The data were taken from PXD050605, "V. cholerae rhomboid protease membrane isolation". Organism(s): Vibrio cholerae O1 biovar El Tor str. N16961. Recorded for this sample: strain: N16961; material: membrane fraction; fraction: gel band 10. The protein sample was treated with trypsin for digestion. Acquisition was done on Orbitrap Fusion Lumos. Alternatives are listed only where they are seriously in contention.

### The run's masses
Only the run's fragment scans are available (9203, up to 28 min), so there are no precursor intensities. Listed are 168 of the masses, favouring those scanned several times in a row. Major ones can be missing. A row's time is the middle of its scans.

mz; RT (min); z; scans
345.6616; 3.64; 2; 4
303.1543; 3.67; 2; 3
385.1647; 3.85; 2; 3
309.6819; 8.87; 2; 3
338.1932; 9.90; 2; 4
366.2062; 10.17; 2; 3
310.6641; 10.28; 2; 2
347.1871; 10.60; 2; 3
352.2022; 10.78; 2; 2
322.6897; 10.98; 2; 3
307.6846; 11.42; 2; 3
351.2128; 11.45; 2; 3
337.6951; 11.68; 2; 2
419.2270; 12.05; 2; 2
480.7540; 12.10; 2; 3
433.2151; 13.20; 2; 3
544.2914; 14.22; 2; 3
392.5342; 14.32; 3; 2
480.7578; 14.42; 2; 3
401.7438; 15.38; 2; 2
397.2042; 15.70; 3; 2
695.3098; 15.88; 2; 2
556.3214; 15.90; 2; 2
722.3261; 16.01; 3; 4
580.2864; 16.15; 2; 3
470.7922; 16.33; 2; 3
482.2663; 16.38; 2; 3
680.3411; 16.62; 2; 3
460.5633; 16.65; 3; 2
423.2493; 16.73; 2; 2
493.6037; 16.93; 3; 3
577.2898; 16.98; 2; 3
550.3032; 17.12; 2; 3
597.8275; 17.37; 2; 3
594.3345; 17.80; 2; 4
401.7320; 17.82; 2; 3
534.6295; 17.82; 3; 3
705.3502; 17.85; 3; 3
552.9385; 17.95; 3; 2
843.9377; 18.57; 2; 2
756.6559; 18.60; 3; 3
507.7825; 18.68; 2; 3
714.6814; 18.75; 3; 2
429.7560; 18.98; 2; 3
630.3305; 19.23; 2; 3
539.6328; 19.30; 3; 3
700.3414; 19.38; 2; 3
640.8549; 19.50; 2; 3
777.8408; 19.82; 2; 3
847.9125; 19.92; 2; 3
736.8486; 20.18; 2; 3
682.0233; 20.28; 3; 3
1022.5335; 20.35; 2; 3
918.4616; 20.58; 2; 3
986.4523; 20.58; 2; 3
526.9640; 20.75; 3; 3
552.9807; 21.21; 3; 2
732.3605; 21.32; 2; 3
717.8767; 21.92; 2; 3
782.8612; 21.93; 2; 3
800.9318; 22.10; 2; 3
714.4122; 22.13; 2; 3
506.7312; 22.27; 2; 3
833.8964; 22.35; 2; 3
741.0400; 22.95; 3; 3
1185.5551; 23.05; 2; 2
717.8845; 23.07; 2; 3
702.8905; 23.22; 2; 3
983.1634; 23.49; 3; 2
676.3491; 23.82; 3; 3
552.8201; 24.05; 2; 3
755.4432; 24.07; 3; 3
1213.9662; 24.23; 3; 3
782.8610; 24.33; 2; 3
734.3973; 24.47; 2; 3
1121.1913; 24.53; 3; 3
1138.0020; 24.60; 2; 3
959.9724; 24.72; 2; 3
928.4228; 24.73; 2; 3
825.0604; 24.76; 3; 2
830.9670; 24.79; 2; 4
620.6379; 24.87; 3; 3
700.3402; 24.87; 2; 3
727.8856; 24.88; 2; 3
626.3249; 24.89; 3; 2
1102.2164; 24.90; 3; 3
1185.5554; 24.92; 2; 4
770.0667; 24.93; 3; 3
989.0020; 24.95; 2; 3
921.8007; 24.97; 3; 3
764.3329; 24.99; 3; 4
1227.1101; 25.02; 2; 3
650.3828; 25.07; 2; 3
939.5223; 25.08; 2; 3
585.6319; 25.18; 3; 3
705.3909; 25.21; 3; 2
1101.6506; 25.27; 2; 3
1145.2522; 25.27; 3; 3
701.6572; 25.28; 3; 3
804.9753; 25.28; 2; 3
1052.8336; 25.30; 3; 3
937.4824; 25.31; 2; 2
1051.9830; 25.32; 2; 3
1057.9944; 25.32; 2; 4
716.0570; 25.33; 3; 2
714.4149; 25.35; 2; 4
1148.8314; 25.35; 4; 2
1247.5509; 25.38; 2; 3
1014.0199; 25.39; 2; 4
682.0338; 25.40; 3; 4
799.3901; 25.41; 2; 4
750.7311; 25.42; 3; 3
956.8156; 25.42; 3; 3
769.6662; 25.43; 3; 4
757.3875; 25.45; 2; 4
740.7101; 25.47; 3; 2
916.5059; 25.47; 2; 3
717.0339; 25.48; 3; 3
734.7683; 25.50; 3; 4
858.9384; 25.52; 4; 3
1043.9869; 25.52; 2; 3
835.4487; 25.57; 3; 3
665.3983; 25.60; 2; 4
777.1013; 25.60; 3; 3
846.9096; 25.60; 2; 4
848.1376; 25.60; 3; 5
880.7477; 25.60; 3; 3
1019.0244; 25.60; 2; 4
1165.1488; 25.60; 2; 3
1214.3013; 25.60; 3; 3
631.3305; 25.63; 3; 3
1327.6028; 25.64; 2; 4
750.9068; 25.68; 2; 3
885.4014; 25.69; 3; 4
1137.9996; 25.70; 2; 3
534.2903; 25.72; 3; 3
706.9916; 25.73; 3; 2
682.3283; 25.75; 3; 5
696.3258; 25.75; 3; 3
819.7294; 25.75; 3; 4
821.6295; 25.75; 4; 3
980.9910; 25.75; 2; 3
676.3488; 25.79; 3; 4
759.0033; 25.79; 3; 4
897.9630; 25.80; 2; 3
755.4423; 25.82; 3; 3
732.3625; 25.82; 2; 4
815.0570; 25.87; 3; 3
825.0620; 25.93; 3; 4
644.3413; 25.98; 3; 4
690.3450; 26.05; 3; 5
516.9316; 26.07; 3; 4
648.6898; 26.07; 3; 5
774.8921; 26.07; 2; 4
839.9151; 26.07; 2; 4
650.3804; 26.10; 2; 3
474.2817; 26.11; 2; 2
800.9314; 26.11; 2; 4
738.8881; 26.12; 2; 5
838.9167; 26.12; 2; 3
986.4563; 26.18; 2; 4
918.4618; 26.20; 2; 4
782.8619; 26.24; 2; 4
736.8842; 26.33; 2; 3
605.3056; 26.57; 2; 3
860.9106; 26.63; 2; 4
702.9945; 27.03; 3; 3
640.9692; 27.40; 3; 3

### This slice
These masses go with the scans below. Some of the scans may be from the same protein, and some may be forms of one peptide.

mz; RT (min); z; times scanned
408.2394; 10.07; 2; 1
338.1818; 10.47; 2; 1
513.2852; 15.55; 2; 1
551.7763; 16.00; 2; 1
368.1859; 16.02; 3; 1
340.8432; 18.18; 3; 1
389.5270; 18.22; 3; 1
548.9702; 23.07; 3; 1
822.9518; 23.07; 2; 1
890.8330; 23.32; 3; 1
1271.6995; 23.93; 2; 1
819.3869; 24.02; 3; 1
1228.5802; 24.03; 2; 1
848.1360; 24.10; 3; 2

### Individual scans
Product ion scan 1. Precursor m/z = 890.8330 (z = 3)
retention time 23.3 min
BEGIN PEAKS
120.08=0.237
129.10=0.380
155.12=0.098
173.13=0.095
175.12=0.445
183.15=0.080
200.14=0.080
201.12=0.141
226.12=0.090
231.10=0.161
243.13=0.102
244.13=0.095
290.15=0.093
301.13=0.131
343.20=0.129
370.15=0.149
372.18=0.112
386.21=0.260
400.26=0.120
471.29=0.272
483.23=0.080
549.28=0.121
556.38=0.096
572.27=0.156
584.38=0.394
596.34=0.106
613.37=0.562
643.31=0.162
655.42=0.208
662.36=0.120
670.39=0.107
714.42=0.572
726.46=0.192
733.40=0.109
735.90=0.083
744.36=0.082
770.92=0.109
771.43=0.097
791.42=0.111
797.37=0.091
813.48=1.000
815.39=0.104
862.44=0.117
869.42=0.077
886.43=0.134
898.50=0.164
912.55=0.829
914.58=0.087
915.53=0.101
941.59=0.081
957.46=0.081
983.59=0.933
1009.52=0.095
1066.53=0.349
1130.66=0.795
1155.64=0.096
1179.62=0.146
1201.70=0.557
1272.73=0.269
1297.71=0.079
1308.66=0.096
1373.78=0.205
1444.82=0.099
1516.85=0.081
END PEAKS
ID: KTVAAIAAGDKEAATAAFAVVTPILDR, 99%
Peak labels: imm. F at 120.08; internal-TV-CO at 173.13; y1 at 175.12; internal-TV at 201.12; internal-DK at 244.13; y2 at 290.15; internal-TVAA at 343.20; b4 at 400.26; b5 at 471.29; a6 at 556.38; b6 at 584.38; y5-NH3 at 596.34; y5 at 613.37; b7 at 655.42; b17++ at 770.92; y7 at 813.48; b10 at 898.50; y8 at 912.55; y9 at 983.59; y10 at 1130.66; b12 at 1155.64; y11 at 1201.70; y12 at 1272.73; b14 at 1297.71; y13 at 1373.78; y14 at 1444.82

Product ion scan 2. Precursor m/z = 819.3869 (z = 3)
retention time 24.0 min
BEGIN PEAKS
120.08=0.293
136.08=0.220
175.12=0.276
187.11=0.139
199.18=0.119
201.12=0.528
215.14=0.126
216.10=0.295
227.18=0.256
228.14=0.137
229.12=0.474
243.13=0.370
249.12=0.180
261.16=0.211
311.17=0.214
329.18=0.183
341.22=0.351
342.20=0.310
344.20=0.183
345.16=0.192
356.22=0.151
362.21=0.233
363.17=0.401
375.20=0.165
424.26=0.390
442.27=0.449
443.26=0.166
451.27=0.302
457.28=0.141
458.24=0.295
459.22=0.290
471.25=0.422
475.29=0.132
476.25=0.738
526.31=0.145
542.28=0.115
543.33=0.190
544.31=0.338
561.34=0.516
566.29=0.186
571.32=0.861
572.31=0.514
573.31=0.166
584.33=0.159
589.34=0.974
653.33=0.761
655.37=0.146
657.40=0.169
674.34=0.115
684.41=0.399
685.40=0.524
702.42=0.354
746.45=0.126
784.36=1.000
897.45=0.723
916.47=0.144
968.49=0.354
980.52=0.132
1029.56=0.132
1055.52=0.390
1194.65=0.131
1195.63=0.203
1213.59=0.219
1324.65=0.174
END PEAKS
ID: DILELAGETGDEGTSALMSDYIR, 99%
Peak labels: imm. Y at 136.08; y1 at 175.12; a2 at 201.12; b2 at 229.12; b3 at 342.20; internal-ILE at 356.22; y3 at 451.27; b4 at 471.25; y4 at 566.29; b5 at 584.33; y5 at 653.33; b6 at 655.37; y6 at 784.36; y7 at 897.45; y8 at 968.49; y9 at 1055.52; y11 at 1213.59

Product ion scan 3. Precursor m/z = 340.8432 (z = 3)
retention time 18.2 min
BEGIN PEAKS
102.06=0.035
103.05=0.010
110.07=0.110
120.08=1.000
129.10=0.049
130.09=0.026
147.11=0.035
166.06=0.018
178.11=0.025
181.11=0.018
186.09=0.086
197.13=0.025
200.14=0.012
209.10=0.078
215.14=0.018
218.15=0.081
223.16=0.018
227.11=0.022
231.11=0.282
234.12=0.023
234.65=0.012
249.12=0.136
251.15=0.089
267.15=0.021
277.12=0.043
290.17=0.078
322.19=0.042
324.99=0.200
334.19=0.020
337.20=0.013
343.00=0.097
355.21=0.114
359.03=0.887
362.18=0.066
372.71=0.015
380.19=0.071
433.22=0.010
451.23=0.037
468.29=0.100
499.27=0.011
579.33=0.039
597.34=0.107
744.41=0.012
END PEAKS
ID: EFFELHAK, 99%
Peak labels: a1 at 102.06; imm. H at 110.07; imm. F at 120.08; y1-H2O at 129.10; y1-NH3 at 130.09; y1 at 147.11; y3++ at 178.11; internal-HA-CO at 181.11; y2-H2O at 200.14; internal-HA at 209.10; y2 at 218.15; internal-LH-CO at 223.16; y4++ at 234.65; a2 at 249.12; internal-LH at 251.15; b2 at 277.12; y5-H2O++ at 290.17; internal-LHA at 322.19; y3-H2O at 337.20; y3 at 355.21; internal-ELH-H2O at 362.18; y6++ at 372.71; internal-ELH at 380.19; internal-ELHA at 451.23; y4 at 468.29; y5-H2O at 579.33; y5 at 597.34; y6 at 744.41

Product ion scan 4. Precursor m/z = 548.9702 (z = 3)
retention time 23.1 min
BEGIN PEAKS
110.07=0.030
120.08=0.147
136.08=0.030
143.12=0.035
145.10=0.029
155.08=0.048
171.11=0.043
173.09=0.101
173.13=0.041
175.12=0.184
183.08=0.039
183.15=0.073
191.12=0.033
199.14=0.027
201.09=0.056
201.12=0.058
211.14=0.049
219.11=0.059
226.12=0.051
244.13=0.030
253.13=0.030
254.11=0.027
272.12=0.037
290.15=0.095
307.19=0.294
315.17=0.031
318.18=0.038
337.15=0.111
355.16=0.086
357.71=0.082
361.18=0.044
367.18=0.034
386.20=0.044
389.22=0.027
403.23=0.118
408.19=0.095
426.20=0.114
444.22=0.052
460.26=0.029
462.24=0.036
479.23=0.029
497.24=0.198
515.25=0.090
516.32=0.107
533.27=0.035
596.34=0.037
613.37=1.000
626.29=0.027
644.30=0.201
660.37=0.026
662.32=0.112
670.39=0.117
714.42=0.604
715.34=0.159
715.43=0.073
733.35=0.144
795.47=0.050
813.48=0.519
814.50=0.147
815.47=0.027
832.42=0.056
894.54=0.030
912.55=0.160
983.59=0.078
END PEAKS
Relative to scan 1, the neutral mass is about 1025.59 Da lighter. The peaks in common include scan 1's y1, y2, y5, y7, y8 and y9. Moved by the same mass: that scan's b14 to 272.12 (b3 here).
ID: EAATAAFAVVTPILDR, 99%
Peak labels: imm. F at 120.08; internal-AV-CO at 143.12; internal-AV at 171.11; a2 at 173.09; internal-VT-CO at 173.13; y1 at 175.12; b2-H2O at 183.08; internal-PI-CO at 183.15; internal-AF-CO at 191.12; internal-VV at 199.14; b2 at 201.09; internal-VT at 201.12; internal-PI at 211.14; internal-AF at 219.11; a3 at 244.13; b3-H2O at 254.11; b3 at 272.12; y2 at 290.15; y5++ at 307.19; internal-AATA at 315.17; internal-FAV at 318.18; b4-H2O at 355.16; y6++ at 357.71; y3-NH3 at 386.20; internal-AFAV at 389.22; y3 at 403.23; b5-H2O at 426.20; b6-H2O at 497.24; b6 at 515.25; y4 at 516.32; y5-NH3 at 596.34; y5 at 613.37; b7-H2O at 644.30; b7 at 662.32; y6 at 714.42; b8-H2O at 715.34; b8 at 733.35; y7-H2O at 795.47; y7 at 813.48; b9 at 832.42; y8-H2O at 894.54; y8 at 912.55; y9 at 983.59

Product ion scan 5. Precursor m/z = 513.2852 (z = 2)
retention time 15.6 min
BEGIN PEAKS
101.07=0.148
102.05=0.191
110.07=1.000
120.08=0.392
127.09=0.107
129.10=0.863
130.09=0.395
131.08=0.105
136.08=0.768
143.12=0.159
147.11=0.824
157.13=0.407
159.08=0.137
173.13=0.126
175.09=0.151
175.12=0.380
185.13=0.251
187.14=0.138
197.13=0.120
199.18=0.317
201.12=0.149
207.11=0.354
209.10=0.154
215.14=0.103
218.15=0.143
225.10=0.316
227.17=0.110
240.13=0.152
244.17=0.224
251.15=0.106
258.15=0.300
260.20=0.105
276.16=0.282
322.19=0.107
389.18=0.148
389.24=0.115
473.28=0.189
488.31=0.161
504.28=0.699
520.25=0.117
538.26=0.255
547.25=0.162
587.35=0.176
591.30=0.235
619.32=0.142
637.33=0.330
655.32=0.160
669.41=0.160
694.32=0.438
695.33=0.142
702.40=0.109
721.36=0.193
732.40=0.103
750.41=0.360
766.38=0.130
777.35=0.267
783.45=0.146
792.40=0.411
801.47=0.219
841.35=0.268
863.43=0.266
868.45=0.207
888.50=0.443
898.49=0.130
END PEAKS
ID: HSVVDVIEK, 99%
Peak labels: imm. E at 102.05; imm. H at 110.07; y1-H2O at 129.10; y1-NH3 at 130.09; y1 at 147.11; b2 at 225.10; y2-H2O at 258.15; y2 at 276.16; y3 at 389.24; y4 at 488.31; precursor-H2O++ at 504.28; b5-H2O at 520.25; b5 at 538.26; b6-H2O at 619.32; b6 at 637.33; y6 at 702.40; b7-H2O at 732.40; b7 at 750.41; y7 at 801.47; y8 at 888.50

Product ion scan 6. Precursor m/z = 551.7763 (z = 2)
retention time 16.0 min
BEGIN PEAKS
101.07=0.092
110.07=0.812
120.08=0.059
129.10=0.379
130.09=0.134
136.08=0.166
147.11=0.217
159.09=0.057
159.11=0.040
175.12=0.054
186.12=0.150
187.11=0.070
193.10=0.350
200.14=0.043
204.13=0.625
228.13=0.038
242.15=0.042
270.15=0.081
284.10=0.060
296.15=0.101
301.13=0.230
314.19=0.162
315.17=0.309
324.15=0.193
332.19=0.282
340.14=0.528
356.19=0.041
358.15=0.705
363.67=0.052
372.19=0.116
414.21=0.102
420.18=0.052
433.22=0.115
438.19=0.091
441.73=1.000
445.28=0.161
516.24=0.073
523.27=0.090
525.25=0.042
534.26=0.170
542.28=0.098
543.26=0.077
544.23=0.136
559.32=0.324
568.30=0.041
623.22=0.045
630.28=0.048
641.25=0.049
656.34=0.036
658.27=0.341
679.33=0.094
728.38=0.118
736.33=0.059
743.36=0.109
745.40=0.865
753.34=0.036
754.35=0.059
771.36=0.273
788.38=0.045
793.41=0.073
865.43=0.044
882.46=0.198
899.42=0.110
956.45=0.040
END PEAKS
ID: GYHWNIQGK, 99%
Peak labels: imm. Q at 101.07; imm. H at 110.07; y1-H2O at 129.10; y1-NH3 at 130.09; imm. Y at 136.08; y1 at 147.11; imm. W at 159.09; y2-H2O at 186.12; y2-NH3 at 187.11; a2 at 193.10; internal-NI-CO at 200.14; y2 at 204.13; internal-NI at 228.13; internal-IQ at 242.15; internal-HW-CO at 296.15; internal-YH at 301.13; y3-H2O at 314.19; y3-NH3 at 315.17; internal-HW at 324.15; y3 at 332.19; b3-H2O at 340.14; internal-NIQ at 356.19; b3 at 358.15; internal-WNI at 414.21; y7-NH3++ at 433.22; internal-HWN at 438.19; y7++ at 441.73; y4 at 445.28; a4 at 516.24; precursor-NH3++ at 543.26; b4 at 544.23; y5 at 559.32; a5 at 630.28; b5-NH3 at 641.25; b5 at 658.27; y6-NH3 at 728.38; a6 at 743.36; y6 at 745.40; b6-H2O at 753.34; b6 at 771.36; y7-NH3 at 865.43; y7 at 882.46; b7 at 899.42

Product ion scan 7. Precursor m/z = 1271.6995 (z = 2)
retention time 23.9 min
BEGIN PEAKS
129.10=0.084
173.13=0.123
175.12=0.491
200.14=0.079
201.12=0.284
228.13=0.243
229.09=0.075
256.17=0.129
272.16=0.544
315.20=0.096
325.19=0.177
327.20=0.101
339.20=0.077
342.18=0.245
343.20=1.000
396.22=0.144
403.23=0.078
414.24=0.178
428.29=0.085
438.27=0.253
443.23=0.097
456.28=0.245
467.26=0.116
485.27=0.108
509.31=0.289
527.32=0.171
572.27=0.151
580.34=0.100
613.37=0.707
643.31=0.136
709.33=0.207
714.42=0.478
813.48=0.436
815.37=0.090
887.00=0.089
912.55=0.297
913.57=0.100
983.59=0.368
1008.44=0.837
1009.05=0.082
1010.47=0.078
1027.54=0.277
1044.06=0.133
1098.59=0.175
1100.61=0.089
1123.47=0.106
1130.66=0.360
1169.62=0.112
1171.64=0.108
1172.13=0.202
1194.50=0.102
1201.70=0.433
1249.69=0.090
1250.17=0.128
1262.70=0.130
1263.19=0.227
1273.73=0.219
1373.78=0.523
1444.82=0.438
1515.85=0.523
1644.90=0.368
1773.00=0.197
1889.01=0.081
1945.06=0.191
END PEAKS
Relative to scan 1, this peptide measures about 128.09 Da lighter. Recurring here: that scan's y5, y7, y8, y9, y10, y11, y13 and y14. Shifted by that mass: scan 1's b4 to 272.16 (b3 here), b5 to 343.20 (b4 here), b6 to 456.28 (b5 here), b7 to 527.32 (b6 here), b12 to 1027.54 (b11 here).
ID: TVAAIAAGDKEAATAAFAVVTPILDR, 99%
Peak labels: a2 at 173.13; y1 at 175.12; b2 at 201.12; internal-AAI at 256.17; b3 at 272.16; a4 at 315.20; b4-H2O at 325.19; internal-AAIA at 327.20; b4 at 343.20; y3 at 403.23; a5 at 428.29; b5-H2O at 438.27; b5 at 456.28; b6-H2O at 509.31; b6 at 527.32; b7-H2O at 580.34; y5 at 613.37; y6 at 714.42; y7 at 813.48; y17++ at 887.00; y8 at 912.55; y9 at 983.59; b11 at 1027.54; y21++ at 1044.06; b12 at 1098.59; y22++ at 1100.61; y10 at 1130.66; b13 at 1169.62; y24++ at 1171.64; y24++ M+1 at 1172.13; y11 at 1201.70; precursor-H2O++ at 1262.70; precursor-NH3++ at 1263.19; y13 at 1373.78; y14 at 1444.82; y15 at 1515.85; y16 at 1644.90; y17 at 1773.00; y19 at 1945.06

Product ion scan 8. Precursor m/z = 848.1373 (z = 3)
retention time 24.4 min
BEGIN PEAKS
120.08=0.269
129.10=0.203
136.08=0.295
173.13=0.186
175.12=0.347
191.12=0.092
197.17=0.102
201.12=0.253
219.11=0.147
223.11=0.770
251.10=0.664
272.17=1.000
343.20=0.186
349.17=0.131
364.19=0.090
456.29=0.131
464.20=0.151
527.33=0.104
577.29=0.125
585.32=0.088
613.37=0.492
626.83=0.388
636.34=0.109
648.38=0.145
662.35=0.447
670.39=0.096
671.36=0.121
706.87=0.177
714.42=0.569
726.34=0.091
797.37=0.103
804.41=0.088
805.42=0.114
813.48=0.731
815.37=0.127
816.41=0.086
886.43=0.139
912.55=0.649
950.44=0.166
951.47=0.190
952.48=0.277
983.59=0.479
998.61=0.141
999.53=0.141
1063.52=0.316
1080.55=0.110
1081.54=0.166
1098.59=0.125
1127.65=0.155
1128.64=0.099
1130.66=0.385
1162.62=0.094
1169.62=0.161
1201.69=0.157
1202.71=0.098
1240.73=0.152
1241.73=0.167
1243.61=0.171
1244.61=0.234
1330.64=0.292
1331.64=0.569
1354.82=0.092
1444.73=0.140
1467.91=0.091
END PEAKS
Same neutral mass as scan 7, in a different charge state and at about the same time. Shared peaks include scan 7's y1, y5, y6, y7, y8, y9, y10 and y11.
ID: TVAAIAAGDKEAATAAFAVVTPILDR, 99%
Peak labels: imm. F at 120.08; a2 at 173.13; y1 at 175.12; internal-AF-CO at 191.12; b2 at 201.12; internal-AF at 219.11; b4 at 343.20; b5 at 456.29; b6 at 527.33; b13++ at 585.32; y5 at 613.37; b14-H2O++ at 626.83; b15-H2O++ at 662.35; b15++ at 671.36; b16++ at 706.87; y6 at 714.42; y7 at 813.48; y8 at 912.55; y9 at 983.59; y20-H2O++ at 999.53; b12-NH3 at 1081.54; b12 at 1098.59; y10 at 1130.66; b13 at 1169.62; y11 at 1201.69
Another precursor seems to contribute: SYISYQFNLLDSDK, 2+, precursor 846.91. Ions: b2 at 251.10; y3 at 349.17; b3 at 364.19; y4 at 464.20; y5 at 577.29; y7 at 804.41

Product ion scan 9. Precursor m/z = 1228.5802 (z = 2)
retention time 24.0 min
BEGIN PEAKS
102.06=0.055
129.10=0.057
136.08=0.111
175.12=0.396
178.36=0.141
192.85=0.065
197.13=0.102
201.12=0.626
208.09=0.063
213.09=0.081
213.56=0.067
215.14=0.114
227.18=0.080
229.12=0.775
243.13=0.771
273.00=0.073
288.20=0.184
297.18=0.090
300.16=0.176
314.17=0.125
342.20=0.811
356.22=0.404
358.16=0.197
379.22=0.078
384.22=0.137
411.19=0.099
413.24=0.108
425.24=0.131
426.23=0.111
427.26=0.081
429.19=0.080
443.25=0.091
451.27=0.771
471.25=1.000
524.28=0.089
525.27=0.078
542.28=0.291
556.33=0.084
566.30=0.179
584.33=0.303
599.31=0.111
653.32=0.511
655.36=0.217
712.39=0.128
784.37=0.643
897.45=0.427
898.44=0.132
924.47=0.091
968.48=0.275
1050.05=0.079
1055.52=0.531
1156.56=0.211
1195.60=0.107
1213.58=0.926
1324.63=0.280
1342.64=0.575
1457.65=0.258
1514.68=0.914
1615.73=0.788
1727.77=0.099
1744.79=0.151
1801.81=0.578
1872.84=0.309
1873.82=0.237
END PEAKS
The same neutral mass as scan 2, in a different charge state and at about the same time. Shared peaks include scan 2's y3, y4, y5, y6, y7, y8, y9 and y11.
ID: DILELAGETGDEGTSALMSDYIR, 99%
Peak labels: imm. E at 102.06; imm. Y at 136.08; y1 at 175.12; a2 at 201.12; internal-LE-CO at 215.14; internal-IL at 227.18; b2 at 229.12; internal-LE at 243.13; y2 at 288.20; internal-ELA at 314.17; b3 at 342.20; internal-ILE at 356.22; internal-LELA at 427.26; a4 at 443.25; y3 at 451.27; b4 at 471.25; a5 at 556.33; y4 at 566.30; b5 at 584.33; y5 at 653.32; b6 at 655.36; b7 at 712.39; y6 at 784.37; y7 at 897.45; b9-H2O at 924.47; y8 at 968.48; y9 at 1055.52; y10 at 1156.56; y11-H2O at 1195.60; y11 at 1213.58; y12-H2O at 1324.63; y12 at 1342.64; y13 at 1457.65; y14 at 1514.68; y15 at 1615.73; y16-NH3 at 1727.77; y16 at 1744.79; y17 at 1801.81; y18 at 1872.84

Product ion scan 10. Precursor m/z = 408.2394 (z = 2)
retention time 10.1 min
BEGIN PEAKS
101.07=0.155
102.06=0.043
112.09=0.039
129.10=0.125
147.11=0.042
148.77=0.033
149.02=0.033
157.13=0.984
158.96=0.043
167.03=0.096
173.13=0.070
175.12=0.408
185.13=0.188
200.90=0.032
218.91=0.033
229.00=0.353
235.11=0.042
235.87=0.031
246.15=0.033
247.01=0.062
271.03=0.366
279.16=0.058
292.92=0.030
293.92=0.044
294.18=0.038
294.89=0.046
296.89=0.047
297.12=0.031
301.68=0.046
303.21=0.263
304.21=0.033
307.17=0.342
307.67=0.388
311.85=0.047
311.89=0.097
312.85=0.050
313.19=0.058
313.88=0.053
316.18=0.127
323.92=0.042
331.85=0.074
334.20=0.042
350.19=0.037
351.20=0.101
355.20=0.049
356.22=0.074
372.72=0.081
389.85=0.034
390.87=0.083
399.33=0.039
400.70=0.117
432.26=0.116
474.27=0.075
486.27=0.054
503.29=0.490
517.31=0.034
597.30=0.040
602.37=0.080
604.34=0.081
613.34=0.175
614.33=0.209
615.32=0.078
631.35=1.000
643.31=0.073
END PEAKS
ID: AIQAEKR, 99%
Peak labels: imm. Q at 101.07; imm. E at 102.06; imm. R-NH3 at 112.09; a2 at 157.13; y1 at 175.12; b2 at 185.13; y2 at 303.21; y5-H2O++ at 307.17; y5-NH3++ at 307.67; b3 at 313.19; y5++ at 316.18; y6++ at 372.72; y3 at 432.26; y4-NH3 at 486.27; y4 at 503.29; y5-H2O at 613.34; y5-NH3 at 614.33; y5 at 631.35

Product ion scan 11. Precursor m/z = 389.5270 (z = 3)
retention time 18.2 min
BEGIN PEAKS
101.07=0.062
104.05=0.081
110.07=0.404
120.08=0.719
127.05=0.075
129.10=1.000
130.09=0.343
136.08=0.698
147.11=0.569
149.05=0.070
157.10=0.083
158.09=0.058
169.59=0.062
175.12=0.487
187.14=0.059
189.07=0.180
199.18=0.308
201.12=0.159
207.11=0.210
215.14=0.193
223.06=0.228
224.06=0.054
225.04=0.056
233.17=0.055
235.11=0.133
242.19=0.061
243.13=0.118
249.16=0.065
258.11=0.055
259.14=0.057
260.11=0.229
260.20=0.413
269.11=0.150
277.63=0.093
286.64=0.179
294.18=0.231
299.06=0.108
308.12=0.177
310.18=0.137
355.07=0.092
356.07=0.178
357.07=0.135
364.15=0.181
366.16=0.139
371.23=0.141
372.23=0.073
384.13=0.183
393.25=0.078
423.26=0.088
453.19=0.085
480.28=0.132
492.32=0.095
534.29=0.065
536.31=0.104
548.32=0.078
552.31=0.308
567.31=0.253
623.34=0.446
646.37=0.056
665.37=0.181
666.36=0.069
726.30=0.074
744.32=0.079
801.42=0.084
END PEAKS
ID: PMHSFSGYLK, 99%
Peak labels: imm. M at 104.05; imm. H at 110.07; imm. F at 120.08; y1-H2O at 129.10; y1-NH3 at 130.09; imm. Y at 136.08; y1 at 147.11; y2-H2O at 242.19; y2 at 260.20; internal-SGY at 308.12; b3 at 366.16; y3 at 423.26; b4 at 453.19; y4 at 480.28; y5 at 567.31; b7-H2O at 726.30; b7 at 744.32; y7 at 801.42

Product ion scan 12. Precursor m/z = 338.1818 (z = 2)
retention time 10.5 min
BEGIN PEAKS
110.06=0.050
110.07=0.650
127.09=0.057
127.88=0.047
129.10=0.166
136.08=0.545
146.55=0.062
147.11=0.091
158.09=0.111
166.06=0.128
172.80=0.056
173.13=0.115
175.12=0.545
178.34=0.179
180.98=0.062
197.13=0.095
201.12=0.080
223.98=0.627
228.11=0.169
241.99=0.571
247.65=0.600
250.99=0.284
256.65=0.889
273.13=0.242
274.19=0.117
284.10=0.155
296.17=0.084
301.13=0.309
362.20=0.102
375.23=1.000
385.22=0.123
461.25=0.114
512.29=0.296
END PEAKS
ID: unknown

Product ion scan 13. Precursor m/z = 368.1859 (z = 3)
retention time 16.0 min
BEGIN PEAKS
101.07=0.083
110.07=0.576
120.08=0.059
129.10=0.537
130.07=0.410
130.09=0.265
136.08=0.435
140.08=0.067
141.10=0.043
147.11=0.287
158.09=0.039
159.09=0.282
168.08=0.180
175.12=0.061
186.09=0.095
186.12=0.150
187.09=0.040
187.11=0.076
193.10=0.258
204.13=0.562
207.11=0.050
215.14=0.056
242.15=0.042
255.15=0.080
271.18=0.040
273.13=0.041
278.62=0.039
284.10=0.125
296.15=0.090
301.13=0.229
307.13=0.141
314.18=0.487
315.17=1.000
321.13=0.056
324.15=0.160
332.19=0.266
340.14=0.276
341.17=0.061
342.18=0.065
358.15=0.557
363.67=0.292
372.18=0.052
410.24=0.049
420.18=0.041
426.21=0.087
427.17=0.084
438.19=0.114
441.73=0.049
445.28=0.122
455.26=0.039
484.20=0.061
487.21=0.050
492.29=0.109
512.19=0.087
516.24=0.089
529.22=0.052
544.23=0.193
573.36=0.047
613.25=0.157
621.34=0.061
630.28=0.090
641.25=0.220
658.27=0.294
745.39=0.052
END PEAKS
Same neutral mass as scan 6, at another charge and at about the same time. Recurring here: that scan's b4, b5, y1, y2, y3, y4, y6 and y7++.
ID: GYHWNIQGK, 99%
Peak labels: imm. Q at 101.07; imm. H at 110.07; y1-H2O at 129.10; y1-NH3 at 130.09; imm. Y at 136.08; y1 at 147.11; y3-NH3++ at 158.09; imm. W at 159.09; internal-QG at 186.09; y2-H2O at 186.12; y2-NH3 at 187.11; a2 at 193.10; y2 at 204.13; internal-IQ at 242.15; internal-YH-CO at 273.13; internal-YH at 301.13; y3-H2O at 314.18; y3-NH3 at 315.17; b5-NH3++ at 321.13; internal-HW at 324.15; y3 at 332.19; b3-H2O at 340.14; b3 at 358.15; internal-HWN at 438.19; y7++ at 441.73; y4 at 445.28; internal-YHW at 487.21; a4 at 516.24; b4 at 544.23; a5 at 630.28; b5-NH3 at 641.25; b5 at 658.27; y6 at 745.39

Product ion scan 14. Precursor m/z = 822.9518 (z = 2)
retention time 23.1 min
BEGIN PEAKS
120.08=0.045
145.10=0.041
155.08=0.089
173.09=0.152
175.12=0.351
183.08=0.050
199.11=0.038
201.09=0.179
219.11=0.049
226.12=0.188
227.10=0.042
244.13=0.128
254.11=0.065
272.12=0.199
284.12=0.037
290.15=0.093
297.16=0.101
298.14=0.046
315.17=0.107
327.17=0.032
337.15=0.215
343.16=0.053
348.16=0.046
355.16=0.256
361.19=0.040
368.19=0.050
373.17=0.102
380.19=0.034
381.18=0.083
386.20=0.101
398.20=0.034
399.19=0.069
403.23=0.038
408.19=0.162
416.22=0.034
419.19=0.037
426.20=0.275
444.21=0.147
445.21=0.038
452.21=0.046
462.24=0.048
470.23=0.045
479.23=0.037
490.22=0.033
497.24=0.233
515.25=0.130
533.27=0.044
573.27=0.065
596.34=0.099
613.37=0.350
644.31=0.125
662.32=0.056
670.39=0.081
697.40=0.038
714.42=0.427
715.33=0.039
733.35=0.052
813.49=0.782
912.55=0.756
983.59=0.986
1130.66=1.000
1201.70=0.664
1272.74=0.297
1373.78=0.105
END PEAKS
Same neutral mass as scan 4, in a different charge state and at about the same time. The peaks in common include that scan's y1, y2, y3, y5, y6, y7, y8 and y9.
ID: EAATAAFAVVTPILDR, 99%
Peak labels: imm. F at 120.08; a2 at 173.09; y1 at 175.12; b2-H2O at 183.08; internal-TP at 199.11; b2 at 201.09; internal-AF at 219.11; a3 at 244.13; b3-H2O at 254.11; b3 at 272.12; y2 at 290.15; internal-AATA at 315.17; b4-H2O at 355.16; internal-AAFA at 361.19; b4 at 373.17; y3-NH3 at 386.20; y3 at 403.23; a5 at 416.22; b5-H2O at 426.20; b5 at 444.21; b6-H2O at 497.24; b6 at 515.25; y5-NH3 at 596.34; y5 at 613.37; b7-H2O at 644.31; b7 at 662.32; y6 at 714.42; b8 at 733.35; y7 at 813.49; y8 at 912.55; y9 at 983.59; y10 at 1130.66; y11 at 1201.70; y12 at 1272.74; y13 at 1373.78

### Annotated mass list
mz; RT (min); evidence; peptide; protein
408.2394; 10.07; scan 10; AIQAEKR; rpsT
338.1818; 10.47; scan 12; unassigned; -
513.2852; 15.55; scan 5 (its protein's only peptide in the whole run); HSVVDVIEK; cqsS (rests on one peptide)
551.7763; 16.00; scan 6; GYHWNIQGK; DPS family protein (Q9KVK4)
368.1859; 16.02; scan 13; GYHWNIQGK; DPS family protein (Q9KVK4)
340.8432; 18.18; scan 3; EFFELHAK; DPS family protein (Q9KVK4)
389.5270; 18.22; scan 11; PMHSFSGYLK; DPS family protein (Q9KVK4)
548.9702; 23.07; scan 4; EAATAAFAVVTPILDR; rpsT
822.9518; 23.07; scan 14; EAATAAFAVVTPILDR; rpsT
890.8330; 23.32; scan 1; KTVAAIAAGDKEAATAAFAVVTPILDR; rpsT
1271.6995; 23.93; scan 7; TVAAIAAGDKEAATAAFAVVTPILDR; rpsT
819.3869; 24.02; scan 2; DILELAGETGDEGTSALMSDYIR; DPS family protein (Q9KVK4)
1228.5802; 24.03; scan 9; DILELAGETGDEGTSALMSDYIR; DPS family protein (Q9KVK4)
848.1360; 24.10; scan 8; TVAAIAAGDKEAATAAFAVVTPILDR; rpsT

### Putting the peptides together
- Scans 1, 4, 7, 8, 10 and 14: 4 peptides of Small ribosomal subunit protein bS20 (rpsT, O34239). These scans cover residues 11-17 and 34-60 of its 86 residues.
- Scans 2, 3, 6, 9, 11 and 13: 4 peptides of DPS family protein (VC_0139, Q9KVK4). These scans cover residues 36-52, 78-87 and 120-142 of its 156 residues.